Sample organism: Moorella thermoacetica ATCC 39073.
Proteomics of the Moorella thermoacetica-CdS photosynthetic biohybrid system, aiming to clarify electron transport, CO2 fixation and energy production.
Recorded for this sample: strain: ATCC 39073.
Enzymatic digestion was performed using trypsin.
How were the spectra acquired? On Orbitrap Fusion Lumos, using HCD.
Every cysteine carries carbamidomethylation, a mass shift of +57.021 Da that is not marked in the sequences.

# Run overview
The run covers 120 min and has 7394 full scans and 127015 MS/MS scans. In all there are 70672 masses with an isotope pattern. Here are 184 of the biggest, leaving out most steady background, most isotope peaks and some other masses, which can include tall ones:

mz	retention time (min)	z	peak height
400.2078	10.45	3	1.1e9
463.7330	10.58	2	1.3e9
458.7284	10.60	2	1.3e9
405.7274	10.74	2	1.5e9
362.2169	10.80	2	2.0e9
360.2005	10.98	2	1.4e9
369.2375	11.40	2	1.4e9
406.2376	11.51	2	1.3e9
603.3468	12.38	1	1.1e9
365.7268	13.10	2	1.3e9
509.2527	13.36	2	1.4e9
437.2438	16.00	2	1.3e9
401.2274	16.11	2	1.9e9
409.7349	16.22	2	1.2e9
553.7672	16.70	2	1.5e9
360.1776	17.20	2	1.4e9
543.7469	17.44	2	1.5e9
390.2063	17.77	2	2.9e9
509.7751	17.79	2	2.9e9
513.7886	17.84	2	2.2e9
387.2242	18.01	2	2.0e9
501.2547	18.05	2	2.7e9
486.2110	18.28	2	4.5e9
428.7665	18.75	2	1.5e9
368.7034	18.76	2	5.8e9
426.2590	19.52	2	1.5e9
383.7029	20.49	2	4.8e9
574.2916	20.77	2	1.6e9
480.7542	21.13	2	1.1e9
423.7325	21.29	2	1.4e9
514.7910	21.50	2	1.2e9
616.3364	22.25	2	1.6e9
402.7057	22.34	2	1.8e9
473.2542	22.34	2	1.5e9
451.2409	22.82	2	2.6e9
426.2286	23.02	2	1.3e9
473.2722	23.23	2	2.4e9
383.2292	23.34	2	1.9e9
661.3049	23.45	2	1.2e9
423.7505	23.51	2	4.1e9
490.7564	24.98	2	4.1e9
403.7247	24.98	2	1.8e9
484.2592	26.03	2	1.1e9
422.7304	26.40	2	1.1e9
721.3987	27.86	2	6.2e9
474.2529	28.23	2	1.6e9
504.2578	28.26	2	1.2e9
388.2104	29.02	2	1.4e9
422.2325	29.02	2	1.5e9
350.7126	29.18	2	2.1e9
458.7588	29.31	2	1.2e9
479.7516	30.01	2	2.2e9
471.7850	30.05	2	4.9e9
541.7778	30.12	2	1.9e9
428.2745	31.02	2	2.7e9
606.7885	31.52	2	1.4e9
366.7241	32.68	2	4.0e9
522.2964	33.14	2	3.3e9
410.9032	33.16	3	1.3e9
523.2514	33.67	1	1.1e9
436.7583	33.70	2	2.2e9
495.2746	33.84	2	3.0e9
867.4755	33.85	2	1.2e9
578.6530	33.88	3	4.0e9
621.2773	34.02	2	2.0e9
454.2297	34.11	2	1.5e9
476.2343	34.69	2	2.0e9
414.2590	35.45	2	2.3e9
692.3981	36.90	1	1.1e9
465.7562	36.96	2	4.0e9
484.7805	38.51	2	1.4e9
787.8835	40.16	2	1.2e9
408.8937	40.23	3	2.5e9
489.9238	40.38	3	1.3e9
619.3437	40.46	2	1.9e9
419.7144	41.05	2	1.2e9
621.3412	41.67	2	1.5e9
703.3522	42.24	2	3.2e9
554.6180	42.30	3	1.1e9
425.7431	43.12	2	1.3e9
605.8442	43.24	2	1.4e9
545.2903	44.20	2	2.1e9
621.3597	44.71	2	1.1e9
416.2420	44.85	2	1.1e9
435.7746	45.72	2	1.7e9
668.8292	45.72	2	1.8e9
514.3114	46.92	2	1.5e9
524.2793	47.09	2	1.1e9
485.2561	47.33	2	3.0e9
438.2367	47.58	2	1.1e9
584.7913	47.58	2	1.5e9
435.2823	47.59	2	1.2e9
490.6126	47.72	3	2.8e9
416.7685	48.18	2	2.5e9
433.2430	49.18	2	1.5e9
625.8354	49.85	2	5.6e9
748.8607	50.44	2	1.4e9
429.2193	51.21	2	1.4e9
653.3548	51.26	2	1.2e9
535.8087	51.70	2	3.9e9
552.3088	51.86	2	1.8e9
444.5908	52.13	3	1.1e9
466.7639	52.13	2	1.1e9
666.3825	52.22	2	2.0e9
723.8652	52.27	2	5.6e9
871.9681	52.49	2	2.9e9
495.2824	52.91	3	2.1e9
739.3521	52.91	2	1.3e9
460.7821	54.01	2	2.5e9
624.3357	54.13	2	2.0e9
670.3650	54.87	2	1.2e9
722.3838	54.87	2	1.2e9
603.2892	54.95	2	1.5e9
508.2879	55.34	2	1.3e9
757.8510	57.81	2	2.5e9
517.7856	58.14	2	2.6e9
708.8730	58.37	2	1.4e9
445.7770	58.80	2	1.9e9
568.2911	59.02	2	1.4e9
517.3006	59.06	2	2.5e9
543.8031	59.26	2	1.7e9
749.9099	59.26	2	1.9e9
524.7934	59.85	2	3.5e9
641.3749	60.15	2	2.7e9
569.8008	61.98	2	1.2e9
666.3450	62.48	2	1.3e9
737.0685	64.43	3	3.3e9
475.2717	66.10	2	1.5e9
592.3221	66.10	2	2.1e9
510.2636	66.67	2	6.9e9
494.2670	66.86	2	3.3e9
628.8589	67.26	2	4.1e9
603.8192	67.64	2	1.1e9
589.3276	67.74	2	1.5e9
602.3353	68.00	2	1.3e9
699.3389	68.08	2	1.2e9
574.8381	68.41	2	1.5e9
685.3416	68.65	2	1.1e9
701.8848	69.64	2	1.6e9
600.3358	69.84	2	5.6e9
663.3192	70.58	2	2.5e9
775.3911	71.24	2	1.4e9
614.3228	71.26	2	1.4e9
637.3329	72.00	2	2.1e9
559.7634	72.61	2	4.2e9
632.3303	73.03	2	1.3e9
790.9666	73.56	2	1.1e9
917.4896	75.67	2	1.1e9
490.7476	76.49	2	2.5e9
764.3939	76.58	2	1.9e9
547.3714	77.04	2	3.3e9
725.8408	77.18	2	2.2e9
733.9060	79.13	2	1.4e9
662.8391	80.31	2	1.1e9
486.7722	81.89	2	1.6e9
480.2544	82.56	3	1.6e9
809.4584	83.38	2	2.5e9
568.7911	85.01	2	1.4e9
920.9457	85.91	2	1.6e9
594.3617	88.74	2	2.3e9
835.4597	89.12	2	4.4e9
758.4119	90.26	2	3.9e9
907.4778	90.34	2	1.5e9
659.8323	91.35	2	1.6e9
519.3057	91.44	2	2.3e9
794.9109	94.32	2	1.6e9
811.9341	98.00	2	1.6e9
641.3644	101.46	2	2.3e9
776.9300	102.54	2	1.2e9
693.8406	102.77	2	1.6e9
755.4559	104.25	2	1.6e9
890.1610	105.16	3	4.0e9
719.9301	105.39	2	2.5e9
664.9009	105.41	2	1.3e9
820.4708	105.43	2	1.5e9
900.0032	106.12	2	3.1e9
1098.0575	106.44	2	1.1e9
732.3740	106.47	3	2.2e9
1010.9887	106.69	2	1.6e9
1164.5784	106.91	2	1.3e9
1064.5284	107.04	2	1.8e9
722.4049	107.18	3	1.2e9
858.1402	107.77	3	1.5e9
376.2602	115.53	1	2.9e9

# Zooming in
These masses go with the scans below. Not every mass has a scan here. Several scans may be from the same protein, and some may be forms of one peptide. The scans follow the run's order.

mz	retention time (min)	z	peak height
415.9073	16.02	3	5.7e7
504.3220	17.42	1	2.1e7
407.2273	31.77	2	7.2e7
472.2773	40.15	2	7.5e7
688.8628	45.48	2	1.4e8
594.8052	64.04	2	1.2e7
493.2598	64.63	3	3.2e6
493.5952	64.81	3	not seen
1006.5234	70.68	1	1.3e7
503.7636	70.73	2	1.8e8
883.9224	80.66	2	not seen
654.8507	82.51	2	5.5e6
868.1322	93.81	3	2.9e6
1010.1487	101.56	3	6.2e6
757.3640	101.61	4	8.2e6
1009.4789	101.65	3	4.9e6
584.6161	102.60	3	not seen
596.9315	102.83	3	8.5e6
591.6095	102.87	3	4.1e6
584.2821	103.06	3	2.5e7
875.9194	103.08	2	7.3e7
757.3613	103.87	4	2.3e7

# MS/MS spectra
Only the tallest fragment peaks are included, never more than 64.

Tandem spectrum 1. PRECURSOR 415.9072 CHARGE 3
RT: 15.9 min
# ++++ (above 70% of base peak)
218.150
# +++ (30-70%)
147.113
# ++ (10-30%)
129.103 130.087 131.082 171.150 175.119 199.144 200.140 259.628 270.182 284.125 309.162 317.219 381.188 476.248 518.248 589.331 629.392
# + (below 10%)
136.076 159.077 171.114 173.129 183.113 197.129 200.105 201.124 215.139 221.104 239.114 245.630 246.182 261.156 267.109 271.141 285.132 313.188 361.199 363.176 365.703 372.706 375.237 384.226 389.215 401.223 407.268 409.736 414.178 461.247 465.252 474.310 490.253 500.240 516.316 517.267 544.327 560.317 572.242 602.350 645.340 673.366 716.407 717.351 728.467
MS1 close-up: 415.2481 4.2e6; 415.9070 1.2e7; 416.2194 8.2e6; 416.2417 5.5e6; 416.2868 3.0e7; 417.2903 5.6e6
What it could be:
#1 HTAAHVLAQAVK	firm
Ions assigned:
m/z 147.113: y1
m/z 246.182: y2
m/z 317.219: y3
m/z 516.316: y5
m/z 728.467: y7
m/z 239.114: b2
m/z 381.188: b4
m/z 518.248: b5
m/z 259.628: b5^2
m/z 309.162: b6^2
m/z 365.703: b7^2
m/z 401.223: b8^2
m/z 465.252: b9^2
m/z 129.103: y1-H2O
m/z 130.087: y1-NH3
m/z 221.104: b2-H2O
m/z 363.176: b4-H2O
m/z 500.240: b5-H2O
m/z 490.253: a5
m/z 271.141: int. AQA
m/z 313.188: int. LAQ
m/z 384.226: int. LAQA

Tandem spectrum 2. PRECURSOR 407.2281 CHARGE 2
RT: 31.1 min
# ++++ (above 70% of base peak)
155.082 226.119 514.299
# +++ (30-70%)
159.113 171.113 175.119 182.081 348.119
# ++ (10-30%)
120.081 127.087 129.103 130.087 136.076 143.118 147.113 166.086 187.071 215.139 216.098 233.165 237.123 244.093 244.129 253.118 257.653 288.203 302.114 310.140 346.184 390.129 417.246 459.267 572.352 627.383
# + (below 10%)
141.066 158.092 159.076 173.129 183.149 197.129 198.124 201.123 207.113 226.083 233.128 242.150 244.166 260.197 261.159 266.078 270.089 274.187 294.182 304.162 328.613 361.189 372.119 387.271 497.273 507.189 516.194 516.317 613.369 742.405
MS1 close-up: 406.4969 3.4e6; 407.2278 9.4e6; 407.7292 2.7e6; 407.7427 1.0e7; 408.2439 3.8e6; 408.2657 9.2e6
What it could be:
#1 ADLPLER	firm
Ions assigned:
m/z 175.119: y1
m/z 304.162: y2
m/z 417.246: y3
m/z 514.299: y4
m/z 257.653: y4^2
m/z 627.383: y5
m/z 742.405: y6
m/z 187.071: b2
m/z 158.092: y1-NH3
m/z 497.273: y4-NH3
m/z 159.076: a2

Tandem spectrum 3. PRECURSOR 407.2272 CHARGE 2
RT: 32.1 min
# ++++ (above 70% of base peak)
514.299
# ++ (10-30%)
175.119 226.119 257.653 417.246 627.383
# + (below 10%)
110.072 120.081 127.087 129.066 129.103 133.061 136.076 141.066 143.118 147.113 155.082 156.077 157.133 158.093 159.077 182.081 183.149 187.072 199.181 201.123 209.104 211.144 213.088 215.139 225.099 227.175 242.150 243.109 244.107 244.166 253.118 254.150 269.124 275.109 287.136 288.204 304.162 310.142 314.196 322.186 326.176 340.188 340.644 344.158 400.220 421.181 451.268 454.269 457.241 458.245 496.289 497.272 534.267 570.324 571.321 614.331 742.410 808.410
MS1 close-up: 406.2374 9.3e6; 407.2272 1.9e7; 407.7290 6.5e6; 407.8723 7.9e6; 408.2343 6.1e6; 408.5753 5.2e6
The same precursor as scan 2. The peaks in common include that scan's b2, y1, y2, y3, y4, y4^2, y5 and y6.
What it could be:
#1 ADLPLER	firm
Ions assigned:
m/z 175.119: y1
m/z 304.162: y2
m/z 417.246: y3
m/z 514.299: y4
m/z 257.653: y4^2
m/z 627.383: y5
m/z 314.196: y5^2
m/z 742.410: y6
m/z 187.072: b2
m/z 158.093: y1-NH3
m/z 287.136: y2-NH3
m/z 400.220: y3-NH3
m/z 496.289: y4-H2O
m/z 497.272: y4-NH3
m/z 159.077: a2
m/z 183.149: int. LP-CO
m/z 211.144: int. LP
m/z 340.188: int. PLE

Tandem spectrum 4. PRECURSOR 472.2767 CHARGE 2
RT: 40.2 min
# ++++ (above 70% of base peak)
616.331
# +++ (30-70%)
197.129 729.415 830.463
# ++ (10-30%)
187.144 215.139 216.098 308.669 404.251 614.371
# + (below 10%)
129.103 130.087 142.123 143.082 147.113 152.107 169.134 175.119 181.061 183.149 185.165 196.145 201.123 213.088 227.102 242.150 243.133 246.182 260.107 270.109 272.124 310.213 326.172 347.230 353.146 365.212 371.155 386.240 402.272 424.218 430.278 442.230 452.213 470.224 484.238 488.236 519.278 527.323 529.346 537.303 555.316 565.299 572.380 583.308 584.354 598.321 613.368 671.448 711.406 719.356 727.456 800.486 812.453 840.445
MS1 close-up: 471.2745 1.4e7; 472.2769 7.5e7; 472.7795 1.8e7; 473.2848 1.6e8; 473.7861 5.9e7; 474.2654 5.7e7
What it could be:
#1 ITLPDGTVK	firm
Ions assigned:
m/z 147.113: y1
m/z 246.182: y2
m/z 347.230: y3
m/z 404.251: y4
m/z 519.278: y5
m/z 616.331: y6
m/z 308.669: y6^2
m/z 729.415: y7
m/z 365.212: y7^2
m/z 830.463: y8
m/z 215.139: b2
m/z 129.103: y1-H2O
m/z 130.087: y1-NH3
m/z 386.240: y4-H2O
m/z 598.321: y6-H2O
m/z 711.406: y7-H2O
m/z 812.453: y8-H2O
m/z 197.129: b2-H2O
m/z 310.213: b3-H2O
m/z 187.144: a2
m/z 201.123: int. TV
m/z 213.088: int. PD
m/z 270.109: int. PDG
m/z 326.172: int. LPD
m/z 371.155: int. PDGT
m/z 470.224: int. PDGTV
Further peaks fit a co-eluting peptide: AAEVAVALAK, charge 2, m/z 471.79; its peaks: b2 143.082, b3 272.124, y4 402.272, b5 442.230, y6 572.380, y7 671.448, y8 800.486

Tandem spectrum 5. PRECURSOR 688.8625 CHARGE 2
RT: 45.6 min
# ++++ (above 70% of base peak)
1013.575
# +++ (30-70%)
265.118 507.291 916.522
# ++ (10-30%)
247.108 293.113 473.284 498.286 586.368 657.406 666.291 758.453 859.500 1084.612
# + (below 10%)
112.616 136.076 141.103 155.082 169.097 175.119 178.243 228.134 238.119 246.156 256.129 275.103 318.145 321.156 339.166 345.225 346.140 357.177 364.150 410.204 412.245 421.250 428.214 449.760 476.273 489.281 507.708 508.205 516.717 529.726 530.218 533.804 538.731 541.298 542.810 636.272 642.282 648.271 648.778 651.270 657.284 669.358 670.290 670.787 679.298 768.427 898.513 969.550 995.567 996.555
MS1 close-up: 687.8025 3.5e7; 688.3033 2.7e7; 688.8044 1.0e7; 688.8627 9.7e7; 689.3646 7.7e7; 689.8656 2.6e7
What it could be:
#1 EYAPGTTALQVAR	firm
Ions assigned:
m/z 175.119: y1
m/z 246.156: y2
m/z 345.225: y3
m/z 473.284: y4
m/z 586.368: y5
m/z 657.406: y6
m/z 758.453: y7
m/z 859.500: y8
m/z 916.522: y9
m/z 1013.575: y10
m/z 507.291: y10^2
m/z 1084.612: y11
m/z 542.810: y11^2
m/z 293.113: b2
m/z 364.150: b3
m/z 421.250: y8-H2O^2
m/z 898.513: y9-H2O
m/z 449.760: y9-H2O^2
m/z 995.567: y10-H2O
m/z 996.555: y10-NH3
m/z 498.286: y10-H2O^2
m/z 533.804: y11-H2O^2
m/z 275.103: b2-H2O
m/z 346.140: b3-H2O
m/z 265.118: a2
m/z 141.103: int. AP-CO
m/z 155.082: int. PG
m/z 169.097: int. AP
m/z 228.134: int. QV
m/z 238.119: int. PGT-H2O
m/z 256.129: int. PGT
m/z 357.177: int. PGTT
m/z 428.214: int. PGTTA
m/z 541.298: int. PGTTAL
m/z 136.076: immonium Y

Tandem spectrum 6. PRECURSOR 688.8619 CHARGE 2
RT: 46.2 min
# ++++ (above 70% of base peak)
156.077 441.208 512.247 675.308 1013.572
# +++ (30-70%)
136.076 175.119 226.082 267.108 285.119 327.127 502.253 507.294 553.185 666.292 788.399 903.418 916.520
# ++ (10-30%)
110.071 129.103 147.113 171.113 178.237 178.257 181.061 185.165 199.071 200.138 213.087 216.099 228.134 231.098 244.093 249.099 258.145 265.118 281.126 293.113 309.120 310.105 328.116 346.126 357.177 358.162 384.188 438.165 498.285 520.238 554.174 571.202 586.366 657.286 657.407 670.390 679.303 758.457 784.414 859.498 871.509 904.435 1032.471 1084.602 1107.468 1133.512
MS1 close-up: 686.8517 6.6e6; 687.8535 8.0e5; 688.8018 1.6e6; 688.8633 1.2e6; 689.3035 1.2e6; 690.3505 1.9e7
The same precursor as scan 5. The peaks in common include that scan's y5, y6, y7, y8, y9, y10, y10^2 and y11.
What it could be:
#1 EYAPGTTALQVAR	firm
Ions assigned:
m/z 175.119: y1
m/z 586.366: y5
m/z 657.407: y6
m/z 758.457: y7
m/z 859.498: y8
m/z 916.520: y9
m/z 1013.572: y10
m/z 507.294: y10^2
m/z 1084.602: y11
m/z 293.113: b2
m/z 904.435: b9
m/z 498.285: y10-H2O^2
m/z 265.118: a2
m/z 357.177: int. PGTT
m/z 136.076: immonium Y

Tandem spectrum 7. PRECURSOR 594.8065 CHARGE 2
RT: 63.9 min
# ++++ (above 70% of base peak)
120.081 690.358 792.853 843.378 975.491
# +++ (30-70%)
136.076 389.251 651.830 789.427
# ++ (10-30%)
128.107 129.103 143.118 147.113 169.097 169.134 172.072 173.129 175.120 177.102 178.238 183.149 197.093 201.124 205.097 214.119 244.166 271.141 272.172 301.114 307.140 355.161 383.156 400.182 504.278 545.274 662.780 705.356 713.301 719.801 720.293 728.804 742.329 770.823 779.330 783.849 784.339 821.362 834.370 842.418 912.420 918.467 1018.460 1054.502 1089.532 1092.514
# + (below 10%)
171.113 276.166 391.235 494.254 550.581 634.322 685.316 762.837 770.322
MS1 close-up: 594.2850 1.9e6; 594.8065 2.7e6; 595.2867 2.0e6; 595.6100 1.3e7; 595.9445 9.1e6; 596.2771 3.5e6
What it could be:
#1 VNGEVWDLTR	firm
Ions assigned:
m/z 175.120: y1
m/z 276.166: y2
m/z 389.251: y3
m/z 504.278: y4
m/z 690.358: y5
m/z 789.427: y6
m/z 918.467: y7
m/z 975.491: y8
m/z 1089.532: y9
m/z 545.274: y9^2
m/z 214.119: b2
m/z 271.141: b3
m/z 400.182: b4
m/z 197.093: b2-NH3
m/z 383.156: b4-NH3
m/z 301.114: int. NGE

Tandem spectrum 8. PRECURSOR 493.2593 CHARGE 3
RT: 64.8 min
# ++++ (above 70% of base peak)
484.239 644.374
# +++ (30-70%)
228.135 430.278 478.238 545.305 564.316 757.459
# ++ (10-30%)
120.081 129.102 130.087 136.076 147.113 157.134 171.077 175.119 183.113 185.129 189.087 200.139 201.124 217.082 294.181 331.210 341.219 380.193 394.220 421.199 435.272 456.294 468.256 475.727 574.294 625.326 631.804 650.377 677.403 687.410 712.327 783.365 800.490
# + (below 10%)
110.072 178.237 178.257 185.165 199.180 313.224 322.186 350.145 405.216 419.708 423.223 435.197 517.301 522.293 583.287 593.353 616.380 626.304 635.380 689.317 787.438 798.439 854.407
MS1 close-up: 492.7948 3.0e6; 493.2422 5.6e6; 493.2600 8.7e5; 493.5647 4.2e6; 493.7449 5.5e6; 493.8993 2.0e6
What it could be:
#1 EVSREEALELFR	firm
Ions assigned:
m/z 175.119: y1
m/z 322.186: y2
m/z 435.272: y3
m/z 564.316: y4
m/z 677.403: y5
m/z 625.326: y10^2
m/z 583.287: b5-H2O
m/z 712.327: b6-H2O
m/z 783.365: b7-H2O
m/z 201.124: a2
m/z 120.081: immonium F
Further peaks fit a co-eluting peptide: TDDPDHYLVEFK, charge 3, m/z 493.57; its peaks: y1 147.113, b2 217.082, y2 294.181, y3 423.223, y4 522.293, y5 635.380, y6 798.439

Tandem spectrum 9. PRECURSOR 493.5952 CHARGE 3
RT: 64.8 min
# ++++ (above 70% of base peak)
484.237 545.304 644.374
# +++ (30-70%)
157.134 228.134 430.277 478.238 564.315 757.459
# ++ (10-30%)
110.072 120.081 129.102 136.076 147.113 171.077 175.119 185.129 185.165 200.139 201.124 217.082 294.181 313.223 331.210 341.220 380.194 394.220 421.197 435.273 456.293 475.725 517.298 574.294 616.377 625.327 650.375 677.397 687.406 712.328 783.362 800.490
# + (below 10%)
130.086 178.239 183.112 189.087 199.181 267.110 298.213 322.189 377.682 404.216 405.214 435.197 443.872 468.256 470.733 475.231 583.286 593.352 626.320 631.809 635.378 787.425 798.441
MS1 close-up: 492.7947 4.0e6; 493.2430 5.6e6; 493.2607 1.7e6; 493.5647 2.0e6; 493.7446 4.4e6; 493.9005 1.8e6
What it could be:
#1 EVSREEALELFR isolated at M+1	firm
Ions assigned:
m/z 175.119: y1
m/z 322.189: y2
m/z 435.273: y3
m/z 564.315: y4
m/z 677.397: y5
m/z 625.327: y10^2
m/z 583.286: b5-H2O
m/z 712.328: b6-H2O
m/z 783.362: b7-H2O
m/z 201.124: a2
m/z 120.081: immonium F

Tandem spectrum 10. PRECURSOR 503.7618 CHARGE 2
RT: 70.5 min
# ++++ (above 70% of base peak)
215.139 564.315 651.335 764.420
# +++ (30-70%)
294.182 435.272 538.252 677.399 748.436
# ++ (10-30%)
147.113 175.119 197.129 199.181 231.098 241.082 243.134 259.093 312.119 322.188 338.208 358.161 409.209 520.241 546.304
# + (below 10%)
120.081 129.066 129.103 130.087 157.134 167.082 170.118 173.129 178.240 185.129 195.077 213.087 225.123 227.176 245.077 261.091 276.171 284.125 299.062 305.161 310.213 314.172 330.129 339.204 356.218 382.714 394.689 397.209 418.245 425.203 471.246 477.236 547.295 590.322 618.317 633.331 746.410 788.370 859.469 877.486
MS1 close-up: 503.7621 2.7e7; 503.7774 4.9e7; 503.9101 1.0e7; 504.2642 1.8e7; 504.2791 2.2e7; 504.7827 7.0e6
Relative to scan 8, this peptide measures about 471.25 Da lighter. Recurring here: scan 8's y1, y2, y3, y4 and y5.
What it could be:
#1 EEALELFR	good
Ions assigned:
m/z 175.119: y1
m/z 322.188: y2
m/z 435.272: y3
m/z 564.315: y4
m/z 677.399: y5
m/z 339.204: y5^2
m/z 748.436: y6
m/z 877.486: y7
m/z 259.093: b2
m/z 330.129: b3
m/z 305.161: y2-NH3
m/z 418.245: y3-NH3
m/z 546.304: y4-H2O
m/z 859.469: y7-H2O
m/z 241.082: b2-H2O
m/z 312.119: b3-H2O
m/z 425.203: b4-H2O
m/z 231.098: a2
m/z 314.172: int. EAL
m/z 120.081: immonium F
Further peaks fit a co-eluting peptide: EIILEDFK, charge 2, m/z 503.78; its peaks: y1 147.113, b2 243.134, y2 294.182, b3 356.218, y3 409.209, y4 538.252, y5 651.335, y6 764.420

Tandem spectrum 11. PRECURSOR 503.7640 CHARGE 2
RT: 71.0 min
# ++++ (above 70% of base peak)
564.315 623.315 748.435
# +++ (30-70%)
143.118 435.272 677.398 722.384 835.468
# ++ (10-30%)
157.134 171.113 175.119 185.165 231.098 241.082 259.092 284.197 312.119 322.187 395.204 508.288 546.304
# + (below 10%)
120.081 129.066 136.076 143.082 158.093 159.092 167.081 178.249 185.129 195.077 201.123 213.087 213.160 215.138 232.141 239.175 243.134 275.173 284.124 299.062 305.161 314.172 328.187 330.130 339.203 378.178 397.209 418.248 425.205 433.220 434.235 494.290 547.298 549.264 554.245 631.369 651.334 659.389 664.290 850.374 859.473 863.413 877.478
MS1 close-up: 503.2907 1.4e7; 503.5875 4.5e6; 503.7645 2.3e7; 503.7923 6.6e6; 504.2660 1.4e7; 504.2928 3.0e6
Same precursor as scan 10. The peaks in common include that scan's y1, y2, y3, y4, y5, y5^2, y6 and y7.
What it could be:
#1 EEALELFR	firm
Ions assigned:
m/z 175.119: y1
m/z 322.187: y2
m/z 435.272: y3
m/z 564.315: y4
m/z 677.398: y5
m/z 339.203: y5^2
m/z 748.435: y6
m/z 877.478: y7
m/z 259.092: b2
m/z 330.130: b3
m/z 158.093: y1-NH3
m/z 305.161: y2-NH3
m/z 418.248: y3-NH3
m/z 546.304: y4-H2O
m/z 659.389: y5-H2O
m/z 859.473: y7-H2O
m/z 241.082: b2-H2O
m/z 312.119: b3-H2O
m/z 425.205: b4-H2O
m/z 554.245: b5-H2O
m/z 231.098: a2
m/z 157.134: int. AL-CO
m/z 185.129: int. AL
m/z 215.138: int. LE-CO
m/z 243.134: int. LE
m/z 314.172: int. EAL
m/z 120.081: immonium F

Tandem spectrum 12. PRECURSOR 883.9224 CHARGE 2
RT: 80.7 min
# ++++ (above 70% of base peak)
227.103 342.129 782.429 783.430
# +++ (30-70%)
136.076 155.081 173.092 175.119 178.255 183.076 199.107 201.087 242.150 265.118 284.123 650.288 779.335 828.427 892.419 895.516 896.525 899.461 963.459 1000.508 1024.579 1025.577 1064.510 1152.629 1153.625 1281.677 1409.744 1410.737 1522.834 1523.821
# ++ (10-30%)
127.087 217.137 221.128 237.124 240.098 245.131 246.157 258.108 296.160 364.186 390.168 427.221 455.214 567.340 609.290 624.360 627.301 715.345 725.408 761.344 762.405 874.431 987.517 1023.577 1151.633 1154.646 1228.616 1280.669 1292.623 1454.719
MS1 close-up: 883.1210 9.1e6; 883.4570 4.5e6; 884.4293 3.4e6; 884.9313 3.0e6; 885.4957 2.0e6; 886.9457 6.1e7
What it could be:
#1 FTPEDLTALEAEM[Oxidation]QR	good
Ions assigned:
m/z 175.119: y1
m/z 650.288: y5
m/z 779.335: y6
m/z 892.419: y7
m/z 963.459: y8
m/z 1064.510: y9
m/z 1292.623: y11
m/z 828.427: y7-CH4SO
m/z 899.461: y8-CH4SO
m/z 1000.508: y9-CH4SO
m/z 1228.616: y11-CH4SO
m/z 1454.719: y13-CH4SO
m/z 221.128: a2

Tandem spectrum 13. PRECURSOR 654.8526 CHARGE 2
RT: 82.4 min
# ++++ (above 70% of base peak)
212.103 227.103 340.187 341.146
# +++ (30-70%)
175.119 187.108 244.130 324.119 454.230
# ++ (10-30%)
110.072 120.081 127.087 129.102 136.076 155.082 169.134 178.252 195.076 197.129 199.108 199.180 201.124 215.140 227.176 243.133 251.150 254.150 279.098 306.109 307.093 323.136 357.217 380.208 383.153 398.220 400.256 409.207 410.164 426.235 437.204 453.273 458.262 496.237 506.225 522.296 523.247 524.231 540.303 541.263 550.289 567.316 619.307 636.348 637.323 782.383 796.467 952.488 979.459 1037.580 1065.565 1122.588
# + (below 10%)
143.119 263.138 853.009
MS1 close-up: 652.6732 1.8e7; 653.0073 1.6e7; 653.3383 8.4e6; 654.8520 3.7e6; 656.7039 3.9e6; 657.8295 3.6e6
What it could be:
#1 HLFPGTELGIGPA	firm
Ions assigned:
m/z 187.108: y2
m/z 244.130: y3
m/z 357.217: y4
m/z 251.150: b2
m/z 398.220: b3
m/z 782.383: b7
m/z 952.488: b9
m/z 1065.565: b10
m/z 1122.588: b11
m/z 380.208: b3-H2O
m/z 1037.580: a10
m/z 110.072: immonium H
m/z 120.081: immonium F

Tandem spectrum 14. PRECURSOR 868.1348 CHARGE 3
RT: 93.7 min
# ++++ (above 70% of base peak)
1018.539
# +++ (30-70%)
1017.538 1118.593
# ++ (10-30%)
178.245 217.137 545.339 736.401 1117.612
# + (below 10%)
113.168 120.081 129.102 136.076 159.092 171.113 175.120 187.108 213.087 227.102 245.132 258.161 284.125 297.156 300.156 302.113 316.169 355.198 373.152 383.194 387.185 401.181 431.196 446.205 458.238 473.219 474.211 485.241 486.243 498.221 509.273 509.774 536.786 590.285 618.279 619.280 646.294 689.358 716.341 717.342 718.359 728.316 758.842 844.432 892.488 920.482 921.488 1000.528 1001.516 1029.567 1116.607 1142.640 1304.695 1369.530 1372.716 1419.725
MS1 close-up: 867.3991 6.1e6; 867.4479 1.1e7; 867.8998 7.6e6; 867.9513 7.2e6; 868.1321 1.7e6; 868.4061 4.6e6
What it could be:
#1 LGEPYKVELINDLPEGVPISTYR	good
Ions assigned:
m/z 175.120: y1
m/z 736.401: y6
m/z 892.488: y8
m/z 1118.593: y10
m/z 171.113: b2
m/z 300.156: b3
m/z 1029.567: b9
m/z 1142.640: b10
m/z 136.076: immonium Y
Further peaks fit a co-eluting peptide: MLADWVPPYDATVVR, charge 2, m/z 866.94; its peaks: b2 245.132, b3 316.169, b4 431.196, y5 545.339, b6 716.341, y8 920.482, y9 1017.538, y10 1116.607

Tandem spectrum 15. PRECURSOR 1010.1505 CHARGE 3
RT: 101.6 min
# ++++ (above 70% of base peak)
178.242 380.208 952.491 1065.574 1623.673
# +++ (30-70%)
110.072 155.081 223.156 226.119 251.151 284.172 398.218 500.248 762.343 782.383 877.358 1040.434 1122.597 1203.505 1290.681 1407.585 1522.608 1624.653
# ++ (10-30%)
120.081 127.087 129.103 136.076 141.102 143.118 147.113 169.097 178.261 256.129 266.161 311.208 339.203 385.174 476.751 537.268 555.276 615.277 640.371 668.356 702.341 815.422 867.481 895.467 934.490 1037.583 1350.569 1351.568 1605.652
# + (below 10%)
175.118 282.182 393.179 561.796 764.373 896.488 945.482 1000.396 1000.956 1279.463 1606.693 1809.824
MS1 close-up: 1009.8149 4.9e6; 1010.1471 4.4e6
What it could be:
#1 HLFPGTELGIGPAITDGFYYDFDSEHK isolated at M+2	firm
Ions assigned:
m/z 147.113: y1
m/z 284.172: y2
m/z 500.248: y4
m/z 615.277: y5
m/z 762.343: y6
m/z 877.358: y7
m/z 1040.434: y8
m/z 1203.505: y9
m/z 1350.569: y10
m/z 1407.585: y11
m/z 1522.608: y12
m/z 1623.673: y13
m/z 251.151: b2
m/z 398.218: b3
m/z 782.383: b7
m/z 895.467: b8
m/z 952.491: b9
m/z 476.751: b9^2
m/z 1065.574: b10
m/z 1122.597: b11
m/z 561.796: b11^2
m/z 1290.681: b13
m/z 129.103: y1-H2O
m/z 266.161: y2-H2O
m/z 1605.652: y13-H2O
m/z 380.208: b3-H2O
m/z 764.373: b7-H2O
m/z 934.490: b9-H2O
m/z 223.156: a2
m/z 1037.583: a10
m/z 127.087: int. PG-CO
m/z 141.102: int. PA-CO
m/z 155.081: int. PG
m/z 169.097: int. PA
m/z 226.119: int. GPA
m/z 256.129: int. PGT
m/z 282.182: int. PAI
m/z 339.203: int. IGPA
m/z 385.174: int. PGTE
m/z 555.276: int. PGTELG
m/z 110.072: immonium H
m/z 120.081: immonium F
m/z 136.076: immonium Y
m/z 1351.568: y10 isotope

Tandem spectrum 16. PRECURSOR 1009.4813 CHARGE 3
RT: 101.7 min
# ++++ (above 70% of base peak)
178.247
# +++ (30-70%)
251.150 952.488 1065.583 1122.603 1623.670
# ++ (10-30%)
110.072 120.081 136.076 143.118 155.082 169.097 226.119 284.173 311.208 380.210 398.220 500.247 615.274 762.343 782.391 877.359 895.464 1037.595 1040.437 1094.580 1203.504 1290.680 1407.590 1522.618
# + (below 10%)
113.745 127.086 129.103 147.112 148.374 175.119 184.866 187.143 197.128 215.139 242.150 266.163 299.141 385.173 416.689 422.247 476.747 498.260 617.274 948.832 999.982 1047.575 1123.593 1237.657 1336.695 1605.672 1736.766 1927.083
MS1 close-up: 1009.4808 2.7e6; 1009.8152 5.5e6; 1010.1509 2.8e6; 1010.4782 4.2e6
Relative to scan 13, this peptide measures about 1717.73 Da heavier. Recurring here: that scan's b2, b3, b7, b9, b10 and b11.
What it could be:
#1 HLFPGTELGIGPAITDGFYYDFDSEHK	firm
Ions assigned:
m/z 147.112: y1
m/z 284.173: y2
m/z 500.247: y4
m/z 615.274: y5
m/z 762.343: y6
m/z 877.359: y7
m/z 1040.437: y8
m/z 1203.504: y9
m/z 1407.590: y11
m/z 1522.618: y12
m/z 1623.670: y13
m/z 1736.766: y14
m/z 251.150: b2
m/z 398.220: b3
m/z 782.391: b7
m/z 895.464: b8
m/z 952.488: b9
m/z 476.747: b9^2
m/z 1065.583: b10
m/z 1122.603: b11
m/z 1290.680: b13
m/z 129.103: y1-H2O
m/z 266.163: y2-H2O
m/z 299.141: y5-H2O^2
m/z 1605.672: y13-H2O
m/z 380.210: b3-H2O
m/z 1047.575: b10-H2O
m/z 127.086: int. PG-CO
m/z 155.082: int. PG
m/z 169.097: int. PA
m/z 187.143: int. IT-CO
m/z 197.128: int. IT-H2O
m/z 215.139: int. IT
m/z 226.119: int. GPA
m/z 385.173: int. PGTE
m/z 498.260: int. PGTEL
m/z 110.072: immonium H
m/z 120.081: immonium F
m/z 136.076: immonium Y

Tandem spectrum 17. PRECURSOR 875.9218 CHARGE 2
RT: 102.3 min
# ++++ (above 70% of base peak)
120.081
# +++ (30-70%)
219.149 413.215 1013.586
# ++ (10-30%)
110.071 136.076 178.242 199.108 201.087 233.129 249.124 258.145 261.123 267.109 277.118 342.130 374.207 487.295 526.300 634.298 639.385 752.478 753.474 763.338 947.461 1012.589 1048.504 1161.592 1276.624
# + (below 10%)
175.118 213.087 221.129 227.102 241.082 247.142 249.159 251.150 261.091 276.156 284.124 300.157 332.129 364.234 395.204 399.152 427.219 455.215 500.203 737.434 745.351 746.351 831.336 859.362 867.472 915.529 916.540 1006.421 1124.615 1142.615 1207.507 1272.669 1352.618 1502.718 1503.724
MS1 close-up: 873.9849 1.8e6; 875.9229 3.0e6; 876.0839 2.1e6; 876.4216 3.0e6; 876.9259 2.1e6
Relative to scan 12, the neutral mass is about 16.00 Da lighter. Shared peaks include that scan's y1. Moved by the same mass: that scan's y5 to 634.298, y6 to 763.338, y8 to 947.461, y9 to 1048.504, y11 to 1276.624.
What it could be:
#1 FTPEDLTALEAEMQR	firm
Ions assigned:
m/z 175.118: y1
m/z 634.298: y5
m/z 763.338: y6
m/z 947.461: y8
m/z 1048.504: y9
m/z 1161.592: y10
m/z 1276.624: y11
m/z 1502.718: y13
m/z 249.124: b2
m/z 221.129: a2
m/z 332.129: int. AEM
m/z 342.130: int. PED
m/z 455.215: int. PEDL
m/z 120.081: immonium F
m/z 1503.724: y13 isotope

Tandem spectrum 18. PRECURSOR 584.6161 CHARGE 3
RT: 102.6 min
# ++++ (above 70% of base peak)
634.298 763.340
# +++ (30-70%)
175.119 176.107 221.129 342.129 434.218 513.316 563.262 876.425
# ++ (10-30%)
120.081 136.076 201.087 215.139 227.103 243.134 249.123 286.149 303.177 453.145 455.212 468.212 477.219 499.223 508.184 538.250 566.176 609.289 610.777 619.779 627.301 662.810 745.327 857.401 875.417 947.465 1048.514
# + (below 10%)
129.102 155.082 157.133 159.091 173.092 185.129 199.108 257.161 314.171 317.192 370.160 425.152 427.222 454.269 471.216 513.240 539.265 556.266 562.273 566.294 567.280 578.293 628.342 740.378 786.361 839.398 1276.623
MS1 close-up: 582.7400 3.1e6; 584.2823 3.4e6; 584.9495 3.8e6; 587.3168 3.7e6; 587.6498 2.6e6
What it could be:
#1 FTPEDLTALEAEMQR isolated at M+1	firm
Ions assigned:
m/z 175.119: y1
m/z 303.177: y2
m/z 434.218: y3
m/z 563.262: y4
m/z 634.298: y5
m/z 763.340: y6
m/z 876.425: y7
m/z 947.465: y8
m/z 1048.514: y9
m/z 1276.623: y11
m/z 249.123: b2
m/z 875.417: b8
m/z 286.149: y2-NH3
m/z 745.327: y6-H2O
m/z 786.361: b7-H2O
m/z 857.401: b8-H2O
m/z 221.129: a2
m/z 155.082: int. TA-H2O
m/z 157.133: int. AL-CO
m/z 173.092: int. TA
m/z 185.129: int. AL
m/z 199.108: int. TP
m/z 201.087: int. EA
m/z 215.139: int. LT
m/z 227.103: int. PE
m/z 243.134: int. LE
m/z 314.171: int. ALE
m/z 342.129: int. PED
m/z 455.212: int. PEDL
m/z 556.266: int. PEDLT
m/z 627.301: int. PEDLTA
m/z 120.081: immonium F

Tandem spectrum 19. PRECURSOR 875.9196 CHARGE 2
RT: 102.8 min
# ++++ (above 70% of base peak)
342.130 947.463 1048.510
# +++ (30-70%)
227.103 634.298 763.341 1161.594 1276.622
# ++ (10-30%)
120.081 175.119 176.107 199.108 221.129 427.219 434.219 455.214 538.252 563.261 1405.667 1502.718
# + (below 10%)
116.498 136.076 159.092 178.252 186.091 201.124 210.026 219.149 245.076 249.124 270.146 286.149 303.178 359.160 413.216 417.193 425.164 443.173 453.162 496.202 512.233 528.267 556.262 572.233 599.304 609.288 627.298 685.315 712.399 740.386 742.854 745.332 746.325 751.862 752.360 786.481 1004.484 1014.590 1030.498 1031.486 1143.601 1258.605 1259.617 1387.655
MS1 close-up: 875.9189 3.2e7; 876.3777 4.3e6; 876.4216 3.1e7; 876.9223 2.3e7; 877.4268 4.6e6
The same precursor as scan 17 and at about the same time. Recurring here: that scan's y1, y5, y6, y8, y9, y10, y11 and y13.
What it could be:
#1 FTPEDLTALEAEMQR	firm
Ions assigned:
m/z 175.119: y1
m/z 303.178: y2
m/z 434.219: y3
m/z 563.261: y4
m/z 634.298: y5
m/z 763.341: y6
m/z 947.463: y8
m/z 1048.510: y9
m/z 1161.594: y10
m/z 1276.622: y11
m/z 1405.667: y12
m/z 1502.718: y13
m/z 751.862: y13^2
m/z 249.124: b2
m/z 286.149: y2-NH3
m/z 417.193: y3-NH3
m/z 745.332: y6-H2O
m/z 1030.498: y9-H2O
m/z 1031.486: y9-NH3
m/z 1258.605: y11-H2O
m/z 1387.655: y12-H2O
m/z 742.854: y13-H2O^2
m/z 572.233: b5-H2O
m/z 685.315: b6-H2O
m/z 221.129: a2
m/z 199.108: int. TP
m/z 227.103: int. PE
m/z 245.076: int. ED
m/z 342.130: int. PED
m/z 455.214: int. PEDL
m/z 556.262: int. PEDLT
m/z 627.298: int. PEDLTA
m/z 120.081: immonium F
m/z 752.360: y13^2 isotope
m/z 1259.617: y11-H2O isotope

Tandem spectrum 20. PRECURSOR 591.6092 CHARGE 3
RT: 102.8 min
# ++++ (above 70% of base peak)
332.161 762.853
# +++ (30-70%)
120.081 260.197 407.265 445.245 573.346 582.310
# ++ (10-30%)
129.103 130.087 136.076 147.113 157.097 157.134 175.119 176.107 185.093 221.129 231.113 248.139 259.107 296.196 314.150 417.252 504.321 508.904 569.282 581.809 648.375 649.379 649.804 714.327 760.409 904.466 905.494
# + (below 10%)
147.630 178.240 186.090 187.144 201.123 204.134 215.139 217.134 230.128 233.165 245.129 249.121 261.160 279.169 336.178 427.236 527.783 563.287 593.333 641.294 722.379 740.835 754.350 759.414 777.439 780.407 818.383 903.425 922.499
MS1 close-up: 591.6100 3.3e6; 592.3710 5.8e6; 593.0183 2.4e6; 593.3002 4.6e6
What it could be: none found

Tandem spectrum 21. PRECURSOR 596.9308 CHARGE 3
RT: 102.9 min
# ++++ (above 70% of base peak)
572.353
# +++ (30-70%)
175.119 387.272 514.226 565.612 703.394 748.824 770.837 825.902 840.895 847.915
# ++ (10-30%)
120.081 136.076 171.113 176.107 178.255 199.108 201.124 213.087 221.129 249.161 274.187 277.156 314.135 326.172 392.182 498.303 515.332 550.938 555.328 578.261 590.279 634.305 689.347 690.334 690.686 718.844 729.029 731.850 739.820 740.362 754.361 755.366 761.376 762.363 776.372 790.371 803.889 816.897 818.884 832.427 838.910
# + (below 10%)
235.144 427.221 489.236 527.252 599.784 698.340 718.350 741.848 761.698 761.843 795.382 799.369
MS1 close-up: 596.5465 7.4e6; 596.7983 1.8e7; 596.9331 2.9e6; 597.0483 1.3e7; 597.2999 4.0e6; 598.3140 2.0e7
What it could be: unassigned

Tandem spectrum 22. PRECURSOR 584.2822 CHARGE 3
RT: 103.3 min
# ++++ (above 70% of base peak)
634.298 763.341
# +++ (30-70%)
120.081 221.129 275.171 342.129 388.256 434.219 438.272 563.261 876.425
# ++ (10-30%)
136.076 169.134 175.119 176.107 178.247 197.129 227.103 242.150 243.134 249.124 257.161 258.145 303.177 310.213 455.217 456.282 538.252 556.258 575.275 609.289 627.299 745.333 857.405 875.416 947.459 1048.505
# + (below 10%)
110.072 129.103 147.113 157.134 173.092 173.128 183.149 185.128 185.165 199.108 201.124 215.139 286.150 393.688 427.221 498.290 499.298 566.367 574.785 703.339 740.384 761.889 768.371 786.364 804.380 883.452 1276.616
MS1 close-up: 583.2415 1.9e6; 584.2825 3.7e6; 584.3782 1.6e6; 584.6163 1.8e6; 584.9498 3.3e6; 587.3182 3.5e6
The same neutral mass as scan 19, at another charge. The peaks in common include scan 19's y2, y3, y4, y5, y6, y8, y9 and y11.
What it could be:
#1 FTPEDLTALEAEMQR	firm
Ions assigned:
m/z 175.119: y1
m/z 303.177: y2
m/z 434.219: y3
m/z 563.261: y4
m/z 634.298: y5
m/z 763.341: y6
m/z 876.425: y7
m/z 947.459: y8
m/z 1048.505: y9
m/z 1276.616: y11
m/z 249.124: b2
m/z 804.380: b7
m/z 875.416: b8
m/z 286.150: y2-NH3
m/z 745.333: y6-H2O
m/z 786.364: b7-H2O
m/z 857.405: b8-H2O
m/z 221.129: a2
m/z 157.134: int. AL-CO
m/z 173.092: int. TA
m/z 185.128: int. AL
m/z 197.129: int. LT-H2O
m/z 199.108: int. TP
m/z 215.139: int. LT
m/z 227.103: int. PE
m/z 243.134: int. LE
m/z 342.129: int. PED
m/z 455.217: int. PEDL
m/z 556.258: int. PEDLT
m/z 627.299: int. PEDLTA
m/z 120.081: immonium F

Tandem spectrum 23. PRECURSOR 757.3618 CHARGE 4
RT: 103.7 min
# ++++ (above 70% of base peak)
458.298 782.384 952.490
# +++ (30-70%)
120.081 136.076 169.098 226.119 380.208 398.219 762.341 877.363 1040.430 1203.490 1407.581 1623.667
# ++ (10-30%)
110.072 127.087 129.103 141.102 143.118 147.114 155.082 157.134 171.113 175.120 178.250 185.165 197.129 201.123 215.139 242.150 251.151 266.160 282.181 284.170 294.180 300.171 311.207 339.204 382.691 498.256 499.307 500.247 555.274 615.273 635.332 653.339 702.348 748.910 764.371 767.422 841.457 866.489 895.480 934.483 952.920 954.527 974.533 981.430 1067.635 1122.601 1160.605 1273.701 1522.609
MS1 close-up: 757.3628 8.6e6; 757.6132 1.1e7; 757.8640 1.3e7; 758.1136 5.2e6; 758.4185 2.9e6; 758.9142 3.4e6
The same neutral mass as scan 16, at another charge, but 2 min later. Shared peaks include that scan's y5, y6, y7, y8, y9, y11, y12 and y13.
What it could be:
#1 HLFPGTELGIGPAITDGFYYDFDSEHK	firm
Ions assigned:
m/z 147.114: y1
m/z 284.170: y2
m/z 500.247: y4
m/z 615.273: y5
m/z 762.341: y6
m/z 877.363: y7
m/z 1040.430: y8
m/z 1203.490: y9
m/z 1407.581: y11
m/z 1522.609: y12
m/z 1623.667: y13
m/z 952.920: y16^2
m/z 981.430: y17^2
m/z 251.151: b2
m/z 398.219: b3
m/z 653.339: b6
m/z 782.384: b7
m/z 952.490: b9
m/z 1122.601: b11
m/z 129.103: y1-H2O
m/z 266.160: y2-H2O
m/z 380.208: b3-H2O
m/z 635.332: b6-H2O
m/z 764.371: b7-H2O
m/z 382.691: b7-H2O^2
m/z 934.483: b9-H2O
m/z 127.087: int. PG-CO
m/z 141.102: int. PA-CO
m/z 143.118: int. LG-CO
m/z 155.082: int. PG
m/z 169.098: int. PA
m/z 171.113: int. LG
m/z 197.129: int. IT-H2O
m/z 215.139: int. IT
m/z 226.119: int. GPA
m/z 282.181: int. PAI
m/z 339.204: int. IGPA
m/z 498.256: int. PGTEL
m/z 555.274: int. PGTELG
m/z 110.072: immonium H
m/z 120.081: immonium F
m/z 136.076: immonium Y

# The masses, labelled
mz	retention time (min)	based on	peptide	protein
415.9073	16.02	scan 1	HTAAHVLAQAVK	thrS
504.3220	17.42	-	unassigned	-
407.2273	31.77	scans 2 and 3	ADLPLER	thrS
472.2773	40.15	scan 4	ITLPDGTVK	thrS
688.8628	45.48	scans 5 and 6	EYAPGTTALQVAR	thrS
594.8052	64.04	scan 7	VNGEVWDLTR	thrS
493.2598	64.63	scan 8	EVSREEALELFR	thrS
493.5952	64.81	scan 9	EVSREEALELFR isolated at M+1	thrS
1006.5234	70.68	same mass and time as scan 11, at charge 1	EEALELFR	thrS
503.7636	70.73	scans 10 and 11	EEALELFR	thrS
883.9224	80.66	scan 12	FTPEDLTALEAEM[Oxidation]QR	thrS
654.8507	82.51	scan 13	HLFPGTELGIGPA	thrS
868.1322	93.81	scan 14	LGEPYKVELINDLPEGVPISTYR	thrS
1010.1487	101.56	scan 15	HLFPGTELGIGPAITDGFYYDFDSEHK isolated at M+2	thrS
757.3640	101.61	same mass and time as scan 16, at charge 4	HLFPGTELGIGPAITDGFYYDFDSEHK	thrS
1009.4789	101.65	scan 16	HLFPGTELGIGPAITDGFYYDFDSEHK	thrS
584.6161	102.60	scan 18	FTPEDLTALEAEMQR isolated at M+1	thrS
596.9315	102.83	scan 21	unassigned	-
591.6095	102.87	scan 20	unassigned	-
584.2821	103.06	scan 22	FTPEDLTALEAEMQR	thrS
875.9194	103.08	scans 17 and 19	FTPEDLTALEAEMQR	thrS
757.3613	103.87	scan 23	HLFPGTELGIGPAITDGFYYDFDSEHK	thrS

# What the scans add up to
- Scans 1, 2, 3, 4, 5, 6, 7, 8, 9, 10, 11, 12, 13, 14, 15, 16, 17, 18, 19, 22 and 23: 11 peptides of Threonine--tRNA ligase (thrS, Q2RHM9). These scans cover residues 3-24, 39-48, 72-125, 129-135, 137-148 and 150-172 of its 633 residues.